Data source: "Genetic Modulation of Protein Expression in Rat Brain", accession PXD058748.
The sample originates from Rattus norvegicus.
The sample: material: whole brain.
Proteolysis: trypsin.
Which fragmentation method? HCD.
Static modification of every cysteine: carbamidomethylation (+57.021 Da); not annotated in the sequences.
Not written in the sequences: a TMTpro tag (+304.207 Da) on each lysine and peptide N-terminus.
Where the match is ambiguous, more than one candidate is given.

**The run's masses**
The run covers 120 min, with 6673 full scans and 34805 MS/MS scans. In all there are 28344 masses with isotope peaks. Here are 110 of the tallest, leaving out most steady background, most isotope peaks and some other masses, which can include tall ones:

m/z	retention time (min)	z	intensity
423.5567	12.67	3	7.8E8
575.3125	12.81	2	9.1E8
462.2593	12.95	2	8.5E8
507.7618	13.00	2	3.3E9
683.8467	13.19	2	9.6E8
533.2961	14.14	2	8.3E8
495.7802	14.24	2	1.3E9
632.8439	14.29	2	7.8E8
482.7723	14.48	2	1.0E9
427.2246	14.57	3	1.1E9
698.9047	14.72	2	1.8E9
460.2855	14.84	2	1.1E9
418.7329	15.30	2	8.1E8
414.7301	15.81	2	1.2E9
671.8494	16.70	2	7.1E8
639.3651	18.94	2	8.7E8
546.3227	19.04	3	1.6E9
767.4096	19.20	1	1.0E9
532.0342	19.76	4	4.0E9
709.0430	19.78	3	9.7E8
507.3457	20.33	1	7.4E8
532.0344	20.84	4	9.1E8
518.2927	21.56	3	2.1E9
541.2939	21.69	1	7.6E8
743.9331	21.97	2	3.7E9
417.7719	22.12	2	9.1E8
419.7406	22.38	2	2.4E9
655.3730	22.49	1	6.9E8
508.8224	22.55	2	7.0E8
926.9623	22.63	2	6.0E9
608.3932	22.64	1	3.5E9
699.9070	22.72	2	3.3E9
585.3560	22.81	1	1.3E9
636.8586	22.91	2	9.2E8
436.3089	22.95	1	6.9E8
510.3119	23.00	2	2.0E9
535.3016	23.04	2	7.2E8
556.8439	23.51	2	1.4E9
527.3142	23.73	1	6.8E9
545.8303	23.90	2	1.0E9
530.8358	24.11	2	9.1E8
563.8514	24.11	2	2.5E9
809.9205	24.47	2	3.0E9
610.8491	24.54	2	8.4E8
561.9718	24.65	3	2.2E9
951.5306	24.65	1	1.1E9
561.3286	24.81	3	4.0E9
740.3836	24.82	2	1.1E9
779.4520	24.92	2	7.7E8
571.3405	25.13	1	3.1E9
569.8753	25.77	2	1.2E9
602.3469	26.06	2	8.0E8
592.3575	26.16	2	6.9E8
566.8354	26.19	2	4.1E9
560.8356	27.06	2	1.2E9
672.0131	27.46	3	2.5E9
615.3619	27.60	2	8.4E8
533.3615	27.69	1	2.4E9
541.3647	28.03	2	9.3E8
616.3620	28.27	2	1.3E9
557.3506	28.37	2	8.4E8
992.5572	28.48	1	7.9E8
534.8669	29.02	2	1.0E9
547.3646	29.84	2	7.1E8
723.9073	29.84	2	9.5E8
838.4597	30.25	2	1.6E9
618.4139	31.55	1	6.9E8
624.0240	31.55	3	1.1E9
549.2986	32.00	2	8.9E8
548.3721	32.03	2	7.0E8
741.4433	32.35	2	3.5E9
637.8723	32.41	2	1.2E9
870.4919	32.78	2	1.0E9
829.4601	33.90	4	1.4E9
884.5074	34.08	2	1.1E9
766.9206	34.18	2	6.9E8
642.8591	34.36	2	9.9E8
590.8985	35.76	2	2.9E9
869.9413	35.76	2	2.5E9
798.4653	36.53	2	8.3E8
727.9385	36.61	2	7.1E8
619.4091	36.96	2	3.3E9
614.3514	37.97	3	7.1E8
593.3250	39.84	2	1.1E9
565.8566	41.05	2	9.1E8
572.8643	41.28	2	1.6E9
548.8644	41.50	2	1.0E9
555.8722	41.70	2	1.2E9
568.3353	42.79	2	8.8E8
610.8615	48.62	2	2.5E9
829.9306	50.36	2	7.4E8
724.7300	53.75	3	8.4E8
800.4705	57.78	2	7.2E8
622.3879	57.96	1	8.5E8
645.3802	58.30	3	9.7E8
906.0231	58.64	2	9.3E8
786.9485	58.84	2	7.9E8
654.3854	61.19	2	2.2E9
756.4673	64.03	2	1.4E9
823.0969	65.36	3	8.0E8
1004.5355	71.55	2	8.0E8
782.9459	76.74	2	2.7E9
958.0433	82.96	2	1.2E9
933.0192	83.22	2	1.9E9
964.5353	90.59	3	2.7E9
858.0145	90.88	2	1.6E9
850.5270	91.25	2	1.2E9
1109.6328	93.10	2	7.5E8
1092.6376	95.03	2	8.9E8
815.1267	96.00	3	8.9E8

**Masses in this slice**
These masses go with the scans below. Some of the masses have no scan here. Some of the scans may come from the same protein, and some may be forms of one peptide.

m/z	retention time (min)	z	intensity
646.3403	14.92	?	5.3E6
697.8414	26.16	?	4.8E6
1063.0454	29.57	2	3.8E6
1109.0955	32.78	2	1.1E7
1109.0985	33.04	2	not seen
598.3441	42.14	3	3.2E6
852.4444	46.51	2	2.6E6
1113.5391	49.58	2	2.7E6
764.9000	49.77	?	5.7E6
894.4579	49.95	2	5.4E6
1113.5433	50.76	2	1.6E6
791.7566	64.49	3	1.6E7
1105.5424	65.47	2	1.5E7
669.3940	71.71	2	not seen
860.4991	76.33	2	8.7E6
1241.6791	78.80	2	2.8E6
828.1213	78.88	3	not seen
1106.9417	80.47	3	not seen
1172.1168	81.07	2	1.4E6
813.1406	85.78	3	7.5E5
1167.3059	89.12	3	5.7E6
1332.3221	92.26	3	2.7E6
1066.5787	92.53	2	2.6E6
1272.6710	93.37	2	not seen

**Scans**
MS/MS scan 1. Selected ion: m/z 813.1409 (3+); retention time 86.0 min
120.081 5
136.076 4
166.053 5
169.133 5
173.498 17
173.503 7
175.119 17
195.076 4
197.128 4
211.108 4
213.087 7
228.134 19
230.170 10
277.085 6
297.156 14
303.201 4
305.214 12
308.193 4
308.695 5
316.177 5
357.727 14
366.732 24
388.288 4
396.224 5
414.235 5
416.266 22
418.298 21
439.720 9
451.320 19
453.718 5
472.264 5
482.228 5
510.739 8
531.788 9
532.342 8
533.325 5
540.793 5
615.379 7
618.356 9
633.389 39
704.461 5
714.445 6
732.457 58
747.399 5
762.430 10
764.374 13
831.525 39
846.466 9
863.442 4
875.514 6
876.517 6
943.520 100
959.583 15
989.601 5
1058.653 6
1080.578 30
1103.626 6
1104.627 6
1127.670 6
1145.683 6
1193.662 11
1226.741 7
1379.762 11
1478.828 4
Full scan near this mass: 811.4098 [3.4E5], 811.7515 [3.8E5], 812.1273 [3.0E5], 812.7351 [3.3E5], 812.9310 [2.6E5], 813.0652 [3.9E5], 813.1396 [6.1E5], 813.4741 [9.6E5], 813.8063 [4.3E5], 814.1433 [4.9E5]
Candidates:
  LNTVVQVSVIHPVEQTLTR (0.99)
From: Type II inositol 3,4-bisphosphate 4-phosphatase (Inpp4b, Q9QWG5)
Peak annotations:
  175.119 y1
  618.356 y5
  747.399 y6
  846.466 y7
  943.520 y8
  472.264 y8(2+)
  1080.578 y9
  540.793 y9(2+)
  1193.662 y10
  1379.762 y12
  1478.828 y13
  418.298 b1
  532.342 b2
  633.389 b3
  732.457 b4
  831.525 b5
  959.583 b6
  1058.653 b7
  1145.683 b8
  531.788 y9-H2O(2+)
  615.379 b3-H2O
  714.445 b4-H2O
  1127.670 b8-H2O
  1226.741 b9-H2O
  704.461 a4
  169.133 internal PV-CO
  197.128 internal PV
  228.134 internal VQ
  414.235 internal NTVV
  305.214 whole tag

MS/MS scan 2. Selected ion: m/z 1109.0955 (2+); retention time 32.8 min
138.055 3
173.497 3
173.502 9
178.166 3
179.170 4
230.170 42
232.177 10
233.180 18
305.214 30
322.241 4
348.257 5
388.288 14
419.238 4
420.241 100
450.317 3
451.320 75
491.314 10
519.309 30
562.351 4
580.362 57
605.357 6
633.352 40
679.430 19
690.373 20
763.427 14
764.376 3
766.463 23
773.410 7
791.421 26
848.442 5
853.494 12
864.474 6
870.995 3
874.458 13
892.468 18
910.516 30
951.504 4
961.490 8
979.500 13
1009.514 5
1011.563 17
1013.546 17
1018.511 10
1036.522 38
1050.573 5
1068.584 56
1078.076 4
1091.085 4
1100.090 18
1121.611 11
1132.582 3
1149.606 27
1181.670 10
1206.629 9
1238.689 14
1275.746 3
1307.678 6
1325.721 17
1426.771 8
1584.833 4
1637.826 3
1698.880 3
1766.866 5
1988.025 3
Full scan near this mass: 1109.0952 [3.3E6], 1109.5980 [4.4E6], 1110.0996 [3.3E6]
Candidates:
  DVNGTTSGIGTGSSVEK (0.99)
From: Sodium channel protein type 1 subunit alpha (Scn1a, P04774)
Peak annotations:
  451.320 y1
  580.362 y2
  679.430 y3
  766.463 y4
  853.494 y5
  910.516 y6
  1011.563 y7
  1068.584 y8
  1181.670 y9
  1238.689 y10
  1325.721 y11
  1426.771 y12
  1584.833 y14
  1698.880 y15
  420.241 b1
  519.309 b2
  633.352 b3
  690.373 b4
  791.421 b5
  892.468 b6
  979.500 b7
  1036.522 b8
  1149.606 b9
  1206.629 b10
  1307.678 b11
  1637.826 b15
  1766.866 b16
  562.351 y2-H2O
  1050.573 y8-H2O
  773.410 b5-H2O
  874.458 b6-H2O
  961.490 b7-H2O
  1018.511 b8-H2O
  1132.582 b9-NH3
  491.314 a2
  605.357 a3
  763.427 a5
  864.474 a6
  951.504 a7
  1121.611 a9
  1100.090 parent-H2O(2+)
  305.214 whole tag

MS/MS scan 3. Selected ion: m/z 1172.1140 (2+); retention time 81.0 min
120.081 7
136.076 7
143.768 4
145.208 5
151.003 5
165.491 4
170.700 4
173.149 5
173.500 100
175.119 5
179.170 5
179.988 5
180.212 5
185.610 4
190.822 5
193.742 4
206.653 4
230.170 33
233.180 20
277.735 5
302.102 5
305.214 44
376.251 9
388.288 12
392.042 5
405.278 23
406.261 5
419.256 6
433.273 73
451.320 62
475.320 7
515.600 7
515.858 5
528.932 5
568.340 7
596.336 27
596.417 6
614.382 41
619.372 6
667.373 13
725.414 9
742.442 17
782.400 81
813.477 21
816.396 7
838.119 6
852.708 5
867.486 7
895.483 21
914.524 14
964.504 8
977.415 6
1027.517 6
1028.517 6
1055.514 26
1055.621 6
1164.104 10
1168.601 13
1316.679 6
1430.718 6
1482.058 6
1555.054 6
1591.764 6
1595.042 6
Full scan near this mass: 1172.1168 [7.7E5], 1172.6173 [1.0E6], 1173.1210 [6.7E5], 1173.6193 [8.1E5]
Candidates:
  QYADICLFNTAQYK (0.99)
From: Beta-arrestin-1 (Arrb1, P29066)
Peak annotations:
  451.320 y1
  614.382 y2
  742.442 y3
  813.477 y4
  914.524 y5
  433.273 b1
  596.336 b2
  667.373 b3
  782.400 b4
  895.483 b5
  1055.514 b6
  1168.601 b7
  725.414 y3-NH3
  405.278 a1
  568.340 a2
  867.486 a5
  1027.517 a6
  120.081 imm. F
  136.076 imm. Y
  305.214 whole tag
  1028.517 a6 isotope

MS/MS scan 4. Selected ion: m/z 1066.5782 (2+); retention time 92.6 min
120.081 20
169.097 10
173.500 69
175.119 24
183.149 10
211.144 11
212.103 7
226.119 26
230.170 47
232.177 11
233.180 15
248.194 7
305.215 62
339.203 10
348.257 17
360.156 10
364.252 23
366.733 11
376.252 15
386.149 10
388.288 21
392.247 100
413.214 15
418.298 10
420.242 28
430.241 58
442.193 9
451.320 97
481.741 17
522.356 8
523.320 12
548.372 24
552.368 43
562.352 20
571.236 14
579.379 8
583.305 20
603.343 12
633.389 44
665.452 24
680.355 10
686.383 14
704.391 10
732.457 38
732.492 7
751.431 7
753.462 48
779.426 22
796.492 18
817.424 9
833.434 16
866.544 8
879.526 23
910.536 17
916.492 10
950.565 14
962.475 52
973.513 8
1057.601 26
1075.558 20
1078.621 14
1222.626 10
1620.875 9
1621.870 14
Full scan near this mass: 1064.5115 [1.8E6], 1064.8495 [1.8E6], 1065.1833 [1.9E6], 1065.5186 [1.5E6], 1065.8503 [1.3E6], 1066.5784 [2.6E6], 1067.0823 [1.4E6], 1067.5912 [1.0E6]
Candidates:
  SPNTEEIFNMLTK (0.99)
From: SPT6 homolog, histone chaperone and transcription elongation factor (Supt6h, F1LR36)
Peak annotations:
  451.320 y1
  552.368 y2
  665.452 y3
  796.492 y4
  910.536 y5
  1057.601 y6
  392.247 b1
  603.343 b3
  704.391 b4
  833.434 b5
  962.475 b6
  1075.558 b7
  1222.626 b8
  686.383 b4-H2O
  364.252 a1
  442.193 internal PNTE
  571.236 internal PNTEE
  120.081 imm. F
  305.215 whole tag

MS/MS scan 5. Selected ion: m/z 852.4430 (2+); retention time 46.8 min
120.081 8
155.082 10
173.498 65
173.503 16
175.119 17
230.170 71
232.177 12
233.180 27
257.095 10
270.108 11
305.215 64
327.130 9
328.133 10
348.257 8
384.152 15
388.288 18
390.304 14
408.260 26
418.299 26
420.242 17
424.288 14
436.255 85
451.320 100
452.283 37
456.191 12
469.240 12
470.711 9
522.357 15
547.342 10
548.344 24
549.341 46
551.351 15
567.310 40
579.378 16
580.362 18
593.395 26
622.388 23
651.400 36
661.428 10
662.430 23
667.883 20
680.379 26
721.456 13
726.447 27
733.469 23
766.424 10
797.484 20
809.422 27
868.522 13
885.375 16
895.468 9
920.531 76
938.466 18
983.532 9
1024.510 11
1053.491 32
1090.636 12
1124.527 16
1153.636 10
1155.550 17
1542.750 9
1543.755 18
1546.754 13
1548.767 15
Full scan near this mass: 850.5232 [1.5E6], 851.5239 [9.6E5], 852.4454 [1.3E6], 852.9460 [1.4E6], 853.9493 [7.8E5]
Candidates:
  MLMEEDAEK (0.99)
From: NADPH-dependent 3-demethoxyubiquinone 3-hydroxylase, mitochondrial (Coq7, Q63619)
Peak annotations:
  451.320 y1
  580.362 y2
  651.400 y3
  766.424 y4
  895.468 y5
  1024.510 y6
  1155.550 y7
  436.255 b1
  549.341 b2
  680.379 b3
  809.422 b4
  938.466 b5
  1053.491 b6
  1124.527 b7
  408.260 a1
  305.215 whole tag

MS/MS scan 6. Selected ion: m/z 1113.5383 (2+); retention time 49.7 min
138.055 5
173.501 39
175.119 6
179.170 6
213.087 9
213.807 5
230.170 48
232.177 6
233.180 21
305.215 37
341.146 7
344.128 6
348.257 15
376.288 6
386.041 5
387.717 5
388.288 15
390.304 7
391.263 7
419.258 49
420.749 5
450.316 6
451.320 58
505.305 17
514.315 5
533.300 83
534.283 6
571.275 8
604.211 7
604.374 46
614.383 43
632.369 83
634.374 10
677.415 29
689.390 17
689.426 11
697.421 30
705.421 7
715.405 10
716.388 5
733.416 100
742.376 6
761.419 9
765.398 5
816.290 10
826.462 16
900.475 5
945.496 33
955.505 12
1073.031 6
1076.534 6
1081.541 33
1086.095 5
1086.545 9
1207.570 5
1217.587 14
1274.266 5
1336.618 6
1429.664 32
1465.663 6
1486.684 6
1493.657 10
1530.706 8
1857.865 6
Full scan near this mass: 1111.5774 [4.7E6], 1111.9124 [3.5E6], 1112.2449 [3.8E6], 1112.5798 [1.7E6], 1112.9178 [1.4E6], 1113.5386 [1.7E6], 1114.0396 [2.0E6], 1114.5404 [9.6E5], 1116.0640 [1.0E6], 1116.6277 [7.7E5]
Candidates:
  NNVTPDMMEEM(+15.99)YK (0.99)
From: Large ribosomal subunit protein uL18 (Rpl5, P09895)
Peak annotations:
  451.320 y1
  614.383 y2
  761.419 y3
  1493.657 y9
  419.258 b1
  533.300 b2
  632.369 b3
  733.416 b4
  945.496 b6
  1076.534 b7
  1207.570 b8
  1336.618 b9
  1465.663 b10
  697.421 y3-CH4SO
  826.462 y4-CH4SO
  955.505 y5-CH4SO
  1086.545 y6-CH4SO
  1217.587 y7-CH4SO
  1429.664 y9-CH4SO
  1530.706 y10-CH4SO
  715.405 b4-H2O
  716.388 b4-NH3
  391.263 a1
  505.305 a2
  604.374 a3
  705.421 a4
  1081.541 parent-CH4SO(2+)
  213.087 internal PD
  344.128 internal PDM
  604.211 internal PDMME
  305.215 whole tag

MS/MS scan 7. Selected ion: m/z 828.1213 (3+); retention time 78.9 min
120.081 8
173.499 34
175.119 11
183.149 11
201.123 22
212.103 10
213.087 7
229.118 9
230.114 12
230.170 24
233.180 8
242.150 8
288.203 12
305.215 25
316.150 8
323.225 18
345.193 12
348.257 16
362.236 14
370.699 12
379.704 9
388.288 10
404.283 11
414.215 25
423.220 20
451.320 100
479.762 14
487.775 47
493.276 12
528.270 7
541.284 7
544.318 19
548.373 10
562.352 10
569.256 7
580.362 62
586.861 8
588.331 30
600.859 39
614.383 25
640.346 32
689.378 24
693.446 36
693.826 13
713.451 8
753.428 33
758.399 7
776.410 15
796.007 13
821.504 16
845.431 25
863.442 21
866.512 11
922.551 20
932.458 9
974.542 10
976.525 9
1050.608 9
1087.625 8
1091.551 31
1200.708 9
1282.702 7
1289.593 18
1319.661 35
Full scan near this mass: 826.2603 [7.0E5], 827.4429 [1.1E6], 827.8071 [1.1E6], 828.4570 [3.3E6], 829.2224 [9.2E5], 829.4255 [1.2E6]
Candidates:
  GPETSSLDLDIQTQLEK (0.99)
From: PEX5-related protein (Pex5l, Q925N3)
Peak annotations:
  451.320 y1
  580.362 y2
  693.446 y3
  821.504 y4
  922.551 y5
  1050.608 y6
  362.236 b1
  588.331 b3
  689.378 b4
  776.410 b5
  863.442 b6
  976.525 b7
  1091.551 b8
  1319.661 b10
  562.352 y2-H2O
  758.399 b5-H2O
  845.431 b6-H2O
  316.150 internal SLD
  305.215 whole tag
Likely co-fragmented peptide: GMFLISSGPPEMYEVHAASR (3+, m/z 828.42): y1 175.119, b2 493.276, y5 541.284, b3 640.346, b4 753.428, b5 866.512, y8 932.458, y11 1289.593

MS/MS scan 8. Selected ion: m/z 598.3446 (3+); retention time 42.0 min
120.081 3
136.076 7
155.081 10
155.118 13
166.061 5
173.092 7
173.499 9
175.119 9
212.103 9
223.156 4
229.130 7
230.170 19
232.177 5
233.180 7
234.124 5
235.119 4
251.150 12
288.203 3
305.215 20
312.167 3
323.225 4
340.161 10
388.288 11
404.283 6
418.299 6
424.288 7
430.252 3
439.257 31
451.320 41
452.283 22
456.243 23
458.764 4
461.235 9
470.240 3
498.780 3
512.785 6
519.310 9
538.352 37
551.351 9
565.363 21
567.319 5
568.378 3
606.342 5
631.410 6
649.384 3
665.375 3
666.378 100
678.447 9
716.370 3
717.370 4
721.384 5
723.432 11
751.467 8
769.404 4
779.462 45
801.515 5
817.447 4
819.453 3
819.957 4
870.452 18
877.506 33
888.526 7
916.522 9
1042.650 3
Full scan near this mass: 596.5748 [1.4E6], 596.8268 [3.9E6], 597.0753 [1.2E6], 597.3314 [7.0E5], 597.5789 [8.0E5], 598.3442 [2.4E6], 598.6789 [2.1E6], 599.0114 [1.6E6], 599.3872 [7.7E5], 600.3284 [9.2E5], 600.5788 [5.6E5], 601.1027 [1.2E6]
Candidates:
  FVDLHPGGQSK (0.99)
From: Sulfite oxidase, mitochondrial (Suox, Q07116)
Peak annotations:
  451.320 y1
  538.352 y2
  723.432 y4
  877.506 y6
  439.257 y6(2+)
  452.283 b1
  551.351 b2
  666.378 b3
  779.462 b4
  916.522 b5
  458.764 b5(2+)
  649.384 y3-NH3
  430.252 y6-H2O(2+)
  498.780 y7-H2O(2+)
  424.288 a1
  751.467 a4
  888.526 a5
  155.081 internal PG
  212.103 internal PGG
  223.156 internal LH-CO
  235.119 internal HP
  251.150 internal LH
  340.161 internal PGGQ
  120.081 imm. F
  305.215 whole tag

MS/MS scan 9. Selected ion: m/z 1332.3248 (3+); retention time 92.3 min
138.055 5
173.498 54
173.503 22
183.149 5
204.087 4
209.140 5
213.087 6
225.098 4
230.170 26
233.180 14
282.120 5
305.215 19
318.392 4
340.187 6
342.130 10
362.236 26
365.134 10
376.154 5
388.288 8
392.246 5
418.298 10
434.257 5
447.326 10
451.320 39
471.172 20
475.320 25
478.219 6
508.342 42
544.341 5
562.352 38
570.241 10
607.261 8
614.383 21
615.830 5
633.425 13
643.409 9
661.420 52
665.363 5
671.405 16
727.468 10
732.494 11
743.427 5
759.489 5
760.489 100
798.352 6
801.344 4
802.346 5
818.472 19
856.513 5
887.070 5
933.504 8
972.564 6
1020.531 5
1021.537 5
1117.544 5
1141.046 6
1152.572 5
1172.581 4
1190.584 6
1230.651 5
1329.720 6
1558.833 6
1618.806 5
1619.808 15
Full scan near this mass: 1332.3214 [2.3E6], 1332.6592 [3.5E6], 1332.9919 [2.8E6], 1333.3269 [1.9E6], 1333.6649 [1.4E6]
Candidates:
  GLSVVPDEEVIDM(+15.99)YEGSHVPLEQMSDFYGK (0.85)
  GLSVVPDEEVIDMYEGSHVPLEQM(+15.99)SDFYGK (0.10)
These differ only in where the modification sits.
From: 5'-nucleotidase domain containing 3 (Nt5dc3, D3ZAI6)
Peak annotations under the best match:
  451.320 y1
  508.342 y2
  671.405 y3
  818.472 y4
  933.504 y5
  1020.531 y6
  1618.806 y11
  362.236 b1
  475.320 b2
  562.352 b3
  661.420 b4
  760.489 b5
  972.564 b7
  1230.651 b9
  1329.720 b10
  544.341 b3-H2O
  643.409 b4-H2O
  447.326 a2
  633.425 a4
  732.494 a5
  213.087 internal PD
  225.098 internal SH
  282.120 internal GSH
  340.187 internal PLE
  342.130 internal PDE
  376.154 internal IDM(+15.99)
  471.172 internal PDEE
  570.241 internal PDEEV
  305.215 whole tag
  1021.537 y6 isotope

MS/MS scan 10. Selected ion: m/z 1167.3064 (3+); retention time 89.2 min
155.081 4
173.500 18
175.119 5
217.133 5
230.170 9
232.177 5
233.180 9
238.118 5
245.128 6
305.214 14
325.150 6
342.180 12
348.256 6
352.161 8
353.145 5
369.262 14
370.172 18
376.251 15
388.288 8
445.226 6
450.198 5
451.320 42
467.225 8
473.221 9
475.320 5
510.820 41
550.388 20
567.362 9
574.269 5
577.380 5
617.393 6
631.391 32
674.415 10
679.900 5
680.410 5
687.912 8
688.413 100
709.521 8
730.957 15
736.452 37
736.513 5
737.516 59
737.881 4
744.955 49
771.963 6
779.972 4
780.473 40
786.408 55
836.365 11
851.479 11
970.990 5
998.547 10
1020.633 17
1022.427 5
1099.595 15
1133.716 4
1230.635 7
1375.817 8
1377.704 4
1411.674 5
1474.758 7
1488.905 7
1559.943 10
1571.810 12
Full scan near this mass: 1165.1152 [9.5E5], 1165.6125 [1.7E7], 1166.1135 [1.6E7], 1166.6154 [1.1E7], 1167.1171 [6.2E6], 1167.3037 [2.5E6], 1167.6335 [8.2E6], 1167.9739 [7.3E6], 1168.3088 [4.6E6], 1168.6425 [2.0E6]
Candidates:
  KPADLQNLAPGTNPPFMTFDGEVK (0.99)
From: Chloride intracellular channel protein 6 (Clic6, Q811Q2)
Peak annotations:
  451.320 y1
  550.388 y2
  736.452 y4
  851.479 y5
  998.547 y6
  1099.595 y7
  1230.635 y8
  1377.704 y9
  1474.758 y10
  737.881 y10(2+)
  1571.810 y11
  786.408 y11(2+)
  970.990 y15(2+)
  737.516 b1
  369.262 b1(2+)
  1020.633 b4
  510.820 b4(2+)
  1133.716 b5
  567.362 b5(2+)
  631.391 b6(2+)
  1375.817 b7
  688.413 b7(2+)
  1488.905 b8
  744.955 b8(2+)
  1559.943 b9
  780.473 b9(2+)
  679.900 b7-NH3(2+)
  771.963 b9-NH3(2+)
  709.521 a1
  155.081 internal PG
  217.133 internal PF-CO
  245.128 internal PF
  342.180 internal PPF
  370.172 internal PGTN
  467.225 internal PGTNP
  473.221 internal PPFM
  574.269 internal PPFMT
  305.214 whole tag

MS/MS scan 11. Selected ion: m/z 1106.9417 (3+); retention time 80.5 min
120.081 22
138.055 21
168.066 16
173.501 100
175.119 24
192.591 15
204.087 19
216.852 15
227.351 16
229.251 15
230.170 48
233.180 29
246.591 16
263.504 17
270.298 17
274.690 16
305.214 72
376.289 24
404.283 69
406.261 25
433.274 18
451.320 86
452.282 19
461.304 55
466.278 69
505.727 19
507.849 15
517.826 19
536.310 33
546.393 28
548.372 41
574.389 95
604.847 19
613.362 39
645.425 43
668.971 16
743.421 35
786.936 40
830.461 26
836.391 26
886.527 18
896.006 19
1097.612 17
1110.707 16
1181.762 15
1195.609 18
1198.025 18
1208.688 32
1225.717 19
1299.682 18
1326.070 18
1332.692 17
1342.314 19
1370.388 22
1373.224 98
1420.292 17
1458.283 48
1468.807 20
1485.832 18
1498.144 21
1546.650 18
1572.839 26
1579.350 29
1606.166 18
Candidates:
  VGLPSQQGFSTQLVSPYPPALPQRPPPR (0.90)
From: VPS37B subunit of ESCRT-I (Vps37b, A0A8I6ACY9)
Peak annotations:
  175.119 y1
  466.278 y4
  1225.717 y11
  613.362 y11(2+)
  1485.832 y13
  743.421 y13(2+)
  786.936 y14(2+)
  1373.224 y25(2+)
  1458.283 y27(2+)
  404.283 b1
  461.304 b2
  574.389 b3
  886.527 b6
  830.461 y7-NH3
  1208.688 y11-NH3
  604.847 y11-NH3(2+)
  1468.807 y13-NH3
  376.289 a1
  546.393 a3
  120.081 imm. F
  305.214 whole tag

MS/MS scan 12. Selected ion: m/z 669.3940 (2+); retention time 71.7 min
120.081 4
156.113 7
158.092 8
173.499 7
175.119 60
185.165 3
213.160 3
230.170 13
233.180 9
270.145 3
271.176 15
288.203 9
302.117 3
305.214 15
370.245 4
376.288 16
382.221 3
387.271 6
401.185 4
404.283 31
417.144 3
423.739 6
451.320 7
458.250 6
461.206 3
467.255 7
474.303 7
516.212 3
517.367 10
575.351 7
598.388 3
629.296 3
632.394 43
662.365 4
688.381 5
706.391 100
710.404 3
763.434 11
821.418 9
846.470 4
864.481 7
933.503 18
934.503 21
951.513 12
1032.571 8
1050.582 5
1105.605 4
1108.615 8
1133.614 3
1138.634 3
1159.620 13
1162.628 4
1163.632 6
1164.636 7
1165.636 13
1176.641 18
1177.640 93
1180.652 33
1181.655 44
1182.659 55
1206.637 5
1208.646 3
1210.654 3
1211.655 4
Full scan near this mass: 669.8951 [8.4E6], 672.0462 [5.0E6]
Candidates:
  VLDMTSVIR (0.99)
From: RCG36716, isoform CRA_c (rCG_36716, A6JS36)
Peak annotations:
  175.119 y1
  288.203 y2
  387.271 y3
  474.303 y4
  575.351 y5
  706.391 y6
  821.418 y7
  934.503 y8
  404.283 b1
  517.367 b2
  632.394 b3
  763.434 b4
  864.481 b5
  951.513 b6
  1050.582 b7
  158.092 y1-NH3
  271.176 y2-NH3
  370.245 y3-NH3
  688.381 y6-H2O
  846.470 b5-H2O
  933.503 b6-H2O
  1032.571 b7-H2O
  376.288 a1
  185.165 internal VI-CO
  213.160 internal VI
  461.206 internal LDMT
  305.214 whole tag

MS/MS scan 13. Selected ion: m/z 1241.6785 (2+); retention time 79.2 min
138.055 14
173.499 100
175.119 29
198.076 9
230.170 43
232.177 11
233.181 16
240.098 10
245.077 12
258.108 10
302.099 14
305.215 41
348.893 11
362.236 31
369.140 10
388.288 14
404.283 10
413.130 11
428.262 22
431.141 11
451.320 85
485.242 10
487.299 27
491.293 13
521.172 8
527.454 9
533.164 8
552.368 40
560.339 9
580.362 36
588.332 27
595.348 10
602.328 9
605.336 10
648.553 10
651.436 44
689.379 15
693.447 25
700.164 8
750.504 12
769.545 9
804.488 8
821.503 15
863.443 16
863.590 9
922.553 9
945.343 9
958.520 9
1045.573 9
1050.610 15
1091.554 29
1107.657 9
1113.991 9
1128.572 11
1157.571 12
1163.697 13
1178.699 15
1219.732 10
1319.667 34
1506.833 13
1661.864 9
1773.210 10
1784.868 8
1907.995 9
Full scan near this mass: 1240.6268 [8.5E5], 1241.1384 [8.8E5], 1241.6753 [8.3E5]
Same neutral mass as scan 7, in a different charge state and at about the same time. Recurring here: that scan's b8, b10, y1, y2, y3, y4, y5 and y6.
Candidates:
  GPETSSLDLDIQTQLEK (0.99)
From: PEX5-related protein (Pex5l, Q925N3)
Peak annotations:
  451.320 y1
  580.362 y2
  693.447 y3
  821.503 y4
  922.553 y5
  1050.610 y6
  1163.697 y7
  1506.833 y10
  362.236 b1
  588.332 b3
  689.379 b4
  863.443 b6
  1091.554 b8
  1319.667 b10
  1661.864 b13
  958.520 b7-H2O
  560.339 a3
  305.215 whole tag

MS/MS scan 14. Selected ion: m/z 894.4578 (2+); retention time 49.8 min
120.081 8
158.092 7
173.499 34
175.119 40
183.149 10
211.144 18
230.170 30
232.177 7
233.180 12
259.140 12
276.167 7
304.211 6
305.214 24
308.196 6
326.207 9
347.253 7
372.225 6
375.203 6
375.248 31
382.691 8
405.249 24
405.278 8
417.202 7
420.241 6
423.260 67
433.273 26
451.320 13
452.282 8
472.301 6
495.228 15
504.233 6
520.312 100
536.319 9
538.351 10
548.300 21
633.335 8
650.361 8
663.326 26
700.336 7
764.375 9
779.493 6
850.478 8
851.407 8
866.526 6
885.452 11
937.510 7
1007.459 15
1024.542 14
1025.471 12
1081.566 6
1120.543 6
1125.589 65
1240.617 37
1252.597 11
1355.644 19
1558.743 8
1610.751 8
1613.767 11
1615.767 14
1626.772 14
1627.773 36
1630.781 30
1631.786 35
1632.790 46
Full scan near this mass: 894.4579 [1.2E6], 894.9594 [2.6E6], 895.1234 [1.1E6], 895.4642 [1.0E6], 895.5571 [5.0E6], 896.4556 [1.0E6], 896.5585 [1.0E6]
Candidates:
  QDDTSSSINFLTR (0.99)
From: DNA polymerase beta (Polb, P06766)
Peak annotations:
  175.119 y1
  276.167 y2
  536.319 y4
  650.361 y5
  850.478 y7
  937.510 y8
  1024.542 y9
  1125.589 y10
  1240.617 y11
  1355.644 y12
  433.273 b1
  548.300 b2
  663.326 b3
  764.375 b4
  851.407 b5
  1025.471 b7
  1252.597 b9
  158.092 y1-NH3
  259.140 y2-NH3
  372.225 y3-NH3
  633.335 y5-NH3
  1007.459 b7-H2O
  1120.543 b8-H2O
  405.278 a1
  885.452 parent-H2O(2+)
  375.203 internal INF
  120.081 imm. F
  305.214 whole tag

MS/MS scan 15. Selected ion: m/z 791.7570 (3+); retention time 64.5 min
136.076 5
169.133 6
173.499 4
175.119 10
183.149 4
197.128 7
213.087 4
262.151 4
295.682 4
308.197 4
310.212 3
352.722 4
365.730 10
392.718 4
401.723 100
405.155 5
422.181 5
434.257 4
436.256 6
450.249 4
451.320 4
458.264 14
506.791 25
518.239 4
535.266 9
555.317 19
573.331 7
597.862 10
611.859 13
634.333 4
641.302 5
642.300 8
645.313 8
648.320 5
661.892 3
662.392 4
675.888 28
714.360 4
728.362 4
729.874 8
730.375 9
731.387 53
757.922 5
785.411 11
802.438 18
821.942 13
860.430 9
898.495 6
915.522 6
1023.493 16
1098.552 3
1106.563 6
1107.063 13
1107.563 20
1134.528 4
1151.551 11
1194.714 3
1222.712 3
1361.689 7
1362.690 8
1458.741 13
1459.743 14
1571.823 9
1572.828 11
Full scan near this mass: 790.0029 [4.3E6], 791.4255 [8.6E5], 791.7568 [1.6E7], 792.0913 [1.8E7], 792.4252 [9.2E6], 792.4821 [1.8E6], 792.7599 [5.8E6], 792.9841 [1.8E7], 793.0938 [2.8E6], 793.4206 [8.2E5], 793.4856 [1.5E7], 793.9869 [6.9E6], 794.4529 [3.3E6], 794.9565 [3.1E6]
Candidates:
  ERPDLPPIQYEPVLCSR (0.99)
From: Protein transport protein SEC23 (Sec23a, F7F6X6)
Peak annotations:
  175.119 y1
  262.151 y2
  422.181 y3
  535.266 y4
  634.333 y5
  731.387 y6
  860.430 y7
  1023.493 y8
  1151.551 y9
  1361.689 y11
  1458.741 y12
  729.874 y12(2+)
  1571.823 y13
  434.257 b1
  295.682 b2(2+)
  802.438 b4
  401.723 b4(2+)
  915.522 b5
  458.264 b5(2+)
  506.791 b6(2+)
  555.317 b7(2+)
  1222.712 b8
  611.859 b8(2+)
  675.888 b9(2+)
  821.942 b11(2+)
  405.155 y3-NH3
  518.239 y4-NH3
  714.360 y6-NH3
  1134.528 y9-NH3
  573.331 b2-NH3
  785.411 b4-NH3
  392.718 b4-H2O(2+)
  898.495 b5-NH3
  1194.714 a8
  169.133 internal PV-CO
  197.128 internal PV
  213.087 internal PD
  308.197 internal LPP
  310.212 internal PVL
  436.256 internal PPIQ
  728.362 internal PPIQYE
  136.076 imm. Y
  730.375 y12(2+) isotope
  1362.690 y11 isotope
  1459.743 y12 isotope
  1572.828 y13 isotope

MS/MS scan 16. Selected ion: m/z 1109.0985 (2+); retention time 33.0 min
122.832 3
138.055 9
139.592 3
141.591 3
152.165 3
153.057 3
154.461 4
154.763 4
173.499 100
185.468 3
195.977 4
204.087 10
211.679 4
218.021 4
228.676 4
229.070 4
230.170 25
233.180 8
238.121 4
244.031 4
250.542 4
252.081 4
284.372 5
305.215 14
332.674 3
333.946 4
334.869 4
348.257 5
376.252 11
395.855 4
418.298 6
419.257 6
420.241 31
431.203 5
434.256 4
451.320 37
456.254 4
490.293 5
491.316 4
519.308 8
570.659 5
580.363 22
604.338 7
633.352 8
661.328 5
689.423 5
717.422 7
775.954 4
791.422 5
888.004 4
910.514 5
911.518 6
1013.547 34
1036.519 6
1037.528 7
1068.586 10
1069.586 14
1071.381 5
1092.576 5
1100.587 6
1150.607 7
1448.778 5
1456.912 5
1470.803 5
Same precursor as scan 2 and at about the same time. Recurring here: scan 2's b2, b3, b5, b8, y1, y2, y6 and y8.
Candidates:
  DVNGTTSGIGTGSSVEK (0.99)
From: Sodium channel protein type 1 subunit alpha (Scn1a, P04774)
Peak annotations:
  451.320 y1
  580.363 y2
  910.514 y6
  1068.586 y8
  420.241 b1
  519.308 b2
  633.352 b3
  791.422 b5
  1036.519 b8
  491.316 a2
  1100.587 parent-NH3(2+)
  305.215 whole tag
  911.518 y6 isotope
  1037.528 b8 isotope

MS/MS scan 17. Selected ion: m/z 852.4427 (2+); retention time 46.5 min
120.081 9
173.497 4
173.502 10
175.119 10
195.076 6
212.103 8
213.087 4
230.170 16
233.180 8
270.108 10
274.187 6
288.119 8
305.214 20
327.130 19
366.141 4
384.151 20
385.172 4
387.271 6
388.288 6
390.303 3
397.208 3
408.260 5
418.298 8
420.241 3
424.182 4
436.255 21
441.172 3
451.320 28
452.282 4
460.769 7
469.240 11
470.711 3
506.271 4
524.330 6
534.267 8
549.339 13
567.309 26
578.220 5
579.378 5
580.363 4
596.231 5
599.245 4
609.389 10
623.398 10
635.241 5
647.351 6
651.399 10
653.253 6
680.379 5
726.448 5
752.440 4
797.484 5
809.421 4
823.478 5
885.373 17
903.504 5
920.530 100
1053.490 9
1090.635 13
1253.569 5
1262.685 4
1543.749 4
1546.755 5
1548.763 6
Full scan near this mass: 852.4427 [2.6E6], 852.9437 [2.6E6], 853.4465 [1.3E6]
Same precursor as scan 5 and at about the same time. Shared peaks include scan 5's b1, b2, b3, b4, b6, y1, y2 and y3.
Candidates:
  MLMEEDAEK (0.99)
From: NADPH-dependent 3-demethoxyubiquinone 3-hydroxylase, mitochondrial (Coq7, Q63619)
Peak annotations:
  451.320 y1
  580.363 y2
  651.399 y3
  436.255 b1
  549.339 b2
  680.379 b3
  809.421 b4
  1053.490 b6
  1253.569 b8
  408.260 a1
  305.214 whole tag

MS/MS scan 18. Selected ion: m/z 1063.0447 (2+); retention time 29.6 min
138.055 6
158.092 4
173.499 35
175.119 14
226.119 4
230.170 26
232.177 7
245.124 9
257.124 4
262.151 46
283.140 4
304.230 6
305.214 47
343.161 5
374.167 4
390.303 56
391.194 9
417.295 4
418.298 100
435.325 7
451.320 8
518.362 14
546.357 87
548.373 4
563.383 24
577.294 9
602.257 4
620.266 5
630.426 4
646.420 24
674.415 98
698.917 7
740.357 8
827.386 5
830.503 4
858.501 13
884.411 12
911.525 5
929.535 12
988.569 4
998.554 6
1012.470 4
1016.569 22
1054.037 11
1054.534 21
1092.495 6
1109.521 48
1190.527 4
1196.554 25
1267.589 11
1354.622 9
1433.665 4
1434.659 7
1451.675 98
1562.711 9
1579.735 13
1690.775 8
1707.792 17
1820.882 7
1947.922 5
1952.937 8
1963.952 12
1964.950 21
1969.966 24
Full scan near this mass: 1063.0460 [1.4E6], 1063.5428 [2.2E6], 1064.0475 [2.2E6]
Candidates:
  LQQPSASPQGSYSVESR (0.99)
From: Ribosomal protein S6 kinase delta-1 (Rps6kc1, A0A0G2KB60)
Peak annotations:
  175.119 y1
  262.151 y2
  391.194 y3
  577.294 y5
  740.357 y6
  827.386 y7
  884.411 y8
  1012.470 y9
  1109.521 y10
  1196.554 y11
  1267.589 y12
  1354.622 y13
  1451.675 y14
  1579.735 y15
  1707.792 y16
  418.298 b1
  546.357 b2
  674.415 b3
  858.501 b5
  929.535 b6
  1016.569 b7
  158.092 y1-NH3
  245.124 y2-NH3
  374.167 y3-NH3
  1092.495 y10-NH3
  1433.665 y14-H2O
  1434.659 y14-NH3
  1562.711 y15-NH3
  1690.775 y16-NH3
  911.525 b6-H2O
  998.554 b7-H2O
  390.303 a1
  518.362 a2
  646.420 a3
  830.503 a5
  988.569 a7
  1054.037 parent-H2O(2+)
  1054.534 parent-NH3(2+)
  226.119 internal QP
  257.124 internal QQ
  283.140 internal PQG
  343.161 internal PSAS
  620.266 internal PQGSYS
  305.214 whole tag

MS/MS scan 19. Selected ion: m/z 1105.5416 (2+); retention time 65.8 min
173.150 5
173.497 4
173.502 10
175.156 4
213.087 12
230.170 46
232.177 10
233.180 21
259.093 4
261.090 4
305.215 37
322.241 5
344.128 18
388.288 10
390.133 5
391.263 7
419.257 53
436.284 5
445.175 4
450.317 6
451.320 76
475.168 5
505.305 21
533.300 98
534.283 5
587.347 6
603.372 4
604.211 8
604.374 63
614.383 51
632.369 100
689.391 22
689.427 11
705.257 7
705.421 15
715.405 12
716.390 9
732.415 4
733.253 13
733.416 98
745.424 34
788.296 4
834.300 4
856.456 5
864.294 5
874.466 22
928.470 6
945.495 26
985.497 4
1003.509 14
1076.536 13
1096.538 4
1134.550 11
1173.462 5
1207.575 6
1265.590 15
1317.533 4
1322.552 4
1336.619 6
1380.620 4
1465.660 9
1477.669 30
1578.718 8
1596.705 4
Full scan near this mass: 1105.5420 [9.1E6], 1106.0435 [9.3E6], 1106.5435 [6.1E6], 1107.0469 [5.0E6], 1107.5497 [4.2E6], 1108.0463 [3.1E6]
Against scan 6, this peptide measures about 15.99 Da lighter. Recurring here: scan 6's b4, b6, b7, b8, b9, b10, y1 and y2. Moved by the same mass: scan 6's y3 to 745.424, y9 to 1477.669.
Candidates:
  NNVTPDMMEEMYK (0.99)
From: Large ribosomal subunit protein uL18 (Rpl5, P09895)
Peak annotations:
  451.320 y1
  614.383 y2
  745.424 y3
  874.466 y4
  1003.509 y5
  1134.550 y6
  1265.590 y7
  1380.620 y8
  1477.669 y9
  1578.718 y10
  419.257 b1
  533.300 b2
  632.369 b3
  733.416 b4
  945.495 b6
  1076.536 b7
  1207.575 b8
  1336.619 b9
  1465.660 b10
  1596.705 b11
  856.456 y4-H2O
  985.497 y5-H2O
  715.405 b4-H2O
  716.390 b4-NH3
  928.470 b6-NH3
  391.263 a1
  505.305 a2
  604.374 a3
  705.421 a4
  1096.538 parent-H2O(2+)
  213.087 internal PD
  259.093 internal EE
  261.090 internal ME
  344.128 internal PDM
  390.133 internal MEE
  445.175 internal TPDM
  475.168 internal PDMM
  604.211 internal PDMME
  733.253 internal PDMMEE
  305.215 whole tag

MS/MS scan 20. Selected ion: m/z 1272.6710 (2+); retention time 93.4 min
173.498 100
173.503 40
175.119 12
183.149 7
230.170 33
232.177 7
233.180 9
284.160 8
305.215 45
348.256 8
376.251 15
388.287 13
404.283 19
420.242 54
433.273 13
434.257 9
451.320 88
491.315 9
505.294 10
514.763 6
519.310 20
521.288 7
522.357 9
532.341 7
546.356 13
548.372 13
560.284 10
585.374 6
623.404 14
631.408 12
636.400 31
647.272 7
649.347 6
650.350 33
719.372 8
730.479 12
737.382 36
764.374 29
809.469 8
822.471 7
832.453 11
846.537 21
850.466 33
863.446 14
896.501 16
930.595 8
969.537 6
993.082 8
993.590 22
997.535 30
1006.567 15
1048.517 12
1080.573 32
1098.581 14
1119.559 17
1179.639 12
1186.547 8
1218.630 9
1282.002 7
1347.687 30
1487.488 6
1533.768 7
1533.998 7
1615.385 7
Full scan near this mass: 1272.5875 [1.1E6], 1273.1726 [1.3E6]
Candidates:
  DVMSLFTVPEDCPIGQK (0.99)
From: AMP deaminase (Ampd3, A6I819)
Peak annotations:
  451.320 y1
  636.400 y3
  846.537 y5
  1006.567 y6
  1347.687 y9
  420.242 b1
  519.310 b2
  650.350 b3
  737.382 b4
  850.466 b5
  997.535 b6
  1098.581 b7
  719.372 b4-H2O
  832.453 b5-H2O
  1080.573 b7-H2O
  1179.639 b8-H2O
  491.315 a2
  822.471 a5
  969.537 a6
  305.215 whole tag

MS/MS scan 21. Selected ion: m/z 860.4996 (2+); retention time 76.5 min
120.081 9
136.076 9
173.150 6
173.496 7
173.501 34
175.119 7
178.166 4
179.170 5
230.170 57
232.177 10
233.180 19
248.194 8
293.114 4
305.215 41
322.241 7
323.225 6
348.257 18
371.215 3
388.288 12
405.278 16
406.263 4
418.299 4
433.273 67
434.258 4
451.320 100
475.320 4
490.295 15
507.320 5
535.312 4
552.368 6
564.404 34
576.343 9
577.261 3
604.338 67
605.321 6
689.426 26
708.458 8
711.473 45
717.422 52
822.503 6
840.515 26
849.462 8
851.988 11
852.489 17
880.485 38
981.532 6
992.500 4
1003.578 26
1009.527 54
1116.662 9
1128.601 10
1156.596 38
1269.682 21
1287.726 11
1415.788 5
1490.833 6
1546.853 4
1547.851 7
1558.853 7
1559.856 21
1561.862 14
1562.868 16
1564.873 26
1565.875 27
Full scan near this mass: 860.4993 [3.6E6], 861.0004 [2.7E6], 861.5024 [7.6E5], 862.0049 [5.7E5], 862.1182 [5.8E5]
Candidates:
  QGNLYEFLK (0.99)
From: 5'-nucleotidase domain containing 3 (Nt5dc3, D3ZAI6)
Peak annotations:
  451.320 y1
  564.404 y2
  711.473 y3
  840.515 y4
  1003.578 y5
  1116.662 y6
  1287.726 y8
  433.273 b1
  490.295 b2
  604.338 b3
  717.422 b4
  880.485 b5
  1009.527 b6
  1156.596 b7
  1269.682 b8
  822.503 y4-H2O
  992.500 b6-NH3
  405.278 a1
  576.343 a3
  689.426 a4
  852.489 a5
  981.532 a6
  1128.601 a7
  851.988 parent-NH3(2+)
  293.114 internal YE
  120.081 imm. F
  136.076 imm. Y
  305.215 whole tag

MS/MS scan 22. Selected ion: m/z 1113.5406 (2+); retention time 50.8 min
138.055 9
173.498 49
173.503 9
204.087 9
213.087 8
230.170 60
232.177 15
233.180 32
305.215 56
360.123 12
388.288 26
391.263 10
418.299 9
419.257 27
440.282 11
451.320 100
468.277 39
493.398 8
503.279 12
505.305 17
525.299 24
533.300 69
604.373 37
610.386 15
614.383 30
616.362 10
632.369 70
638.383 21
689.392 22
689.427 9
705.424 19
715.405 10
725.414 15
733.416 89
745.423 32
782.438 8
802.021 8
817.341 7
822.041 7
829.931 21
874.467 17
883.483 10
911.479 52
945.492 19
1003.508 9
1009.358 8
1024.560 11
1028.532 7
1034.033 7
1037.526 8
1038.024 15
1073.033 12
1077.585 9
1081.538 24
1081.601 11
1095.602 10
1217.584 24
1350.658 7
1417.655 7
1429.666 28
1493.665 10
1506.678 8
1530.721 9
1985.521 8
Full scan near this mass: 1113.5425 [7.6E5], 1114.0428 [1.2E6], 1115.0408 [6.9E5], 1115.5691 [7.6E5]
The same precursor as scan 6. A modification may sit on another residue here, which would move the fragments between the two sites. The peaks in common include that scan's b1, b2, b3, b4, b6, y1, y2 and y9.
Candidates:
  NNVTPDM(+15.99)MEEMYK (0.55)
  NNVTPDMM(+15.99)EEMYK (0.40)
These differ only in where the modification sits.
From: Large ribosomal subunit protein uL18 (Rpl5, P09895)
Peak annotations under the best match:
  451.320 y1
  614.383 y2
  745.423 y3
  874.467 y4
  1003.508 y5
  1493.665 y9
  419.257 b1
  533.300 b2
  632.369 b3
  733.416 b4
  945.492 b6
  1217.584 y7-CH4SO
  1429.666 y9-CH4SO
  1530.721 y10-CH4SO
  715.405 b4-H2O
  1028.532 b7-CH4SO
  1417.655 b10-CH4SO
  391.263 a1
  505.305 a2
  604.373 a3
  705.424 a4
  1081.538 parent-CH4SO(2+)
  360.123 internal PDM(+15.99)
  305.215 whole tag

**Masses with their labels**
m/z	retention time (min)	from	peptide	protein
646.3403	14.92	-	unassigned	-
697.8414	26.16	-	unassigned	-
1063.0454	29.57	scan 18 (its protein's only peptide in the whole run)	LQQPSASPQGSYSVESR	Rps6kc1 (rests on one peptide)
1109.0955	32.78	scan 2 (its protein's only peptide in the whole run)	DVNGTTSGIGTGSSVEK	Scn1a (rests on one peptide)
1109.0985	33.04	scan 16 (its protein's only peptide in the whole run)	DVNGTTSGIGTGSSVEK	Scn1a (rests on one peptide)
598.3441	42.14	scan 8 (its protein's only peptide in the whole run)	FVDLHPGGQSK	Suox (rests on one peptide)
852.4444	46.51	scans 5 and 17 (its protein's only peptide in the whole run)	MLMEEDAEK	Coq7 (rests on one peptide)
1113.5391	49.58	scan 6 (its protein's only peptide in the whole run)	NNVTPDMMEEM(+15.99)YK	Rpl5 (rests on one peptide)
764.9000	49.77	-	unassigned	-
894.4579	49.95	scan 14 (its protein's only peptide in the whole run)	QDDTSSSINFLTR	Polb (rests on one peptide)
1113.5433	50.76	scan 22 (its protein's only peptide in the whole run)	NNVTPDM(+15.99)MEEMYK (site uncertain)	Rpl5 (rests on one peptide)
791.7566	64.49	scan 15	ERPDLPPIQYEPVLCSR	Sec23a
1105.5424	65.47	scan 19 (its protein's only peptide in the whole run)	NNVTPDMMEEMYK	Rpl5 (rests on one peptide)
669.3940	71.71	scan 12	VLDMTSVIR	RCG36716, isoform CRA_c (A6JS36)
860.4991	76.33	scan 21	QGNLYEFLK	Nt5dc3
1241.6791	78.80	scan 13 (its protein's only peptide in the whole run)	GPETSSLDLDIQTQLEK	Pex5l (rests on one peptide)
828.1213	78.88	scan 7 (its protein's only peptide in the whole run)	GPETSSLDLDIQTQLEK	Pex5l (rests on one peptide)
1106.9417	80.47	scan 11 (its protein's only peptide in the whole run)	VGLPSQQGFSTQLVSPYPPALPQRPPPR	Vps37b (rests on one peptide)
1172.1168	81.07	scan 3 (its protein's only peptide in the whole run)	QYADICLFNTAQYK	Arrb1 (rests on one peptide)
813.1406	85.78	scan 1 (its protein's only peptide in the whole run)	LNTVVQVSVIHPVEQTLTR	Inpp4b (rests on one peptide)
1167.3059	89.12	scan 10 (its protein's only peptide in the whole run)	KPADLQNLAPGTNPPFMTFDGEVK	Clic6 (rests on one peptide)
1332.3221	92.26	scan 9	GLSVVPDEEVIDM(+15.99)YEGSHVPLEQMSDFYGK (site uncertain)	Nt5dc3
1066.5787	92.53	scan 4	SPNTEEIFNMLTK	Supt6h
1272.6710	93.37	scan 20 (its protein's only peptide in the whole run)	DVMSLFTVPEDCPIGQK	Ampd3 (rests on one peptide)

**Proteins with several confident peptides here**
- Scans 9 and 21: 2 peptides of 5'-nucleotidase domain containing 3 (Nt5dc3, D3ZAI6). These scans cover residues 174-203 and 365-373 of its 546 residues.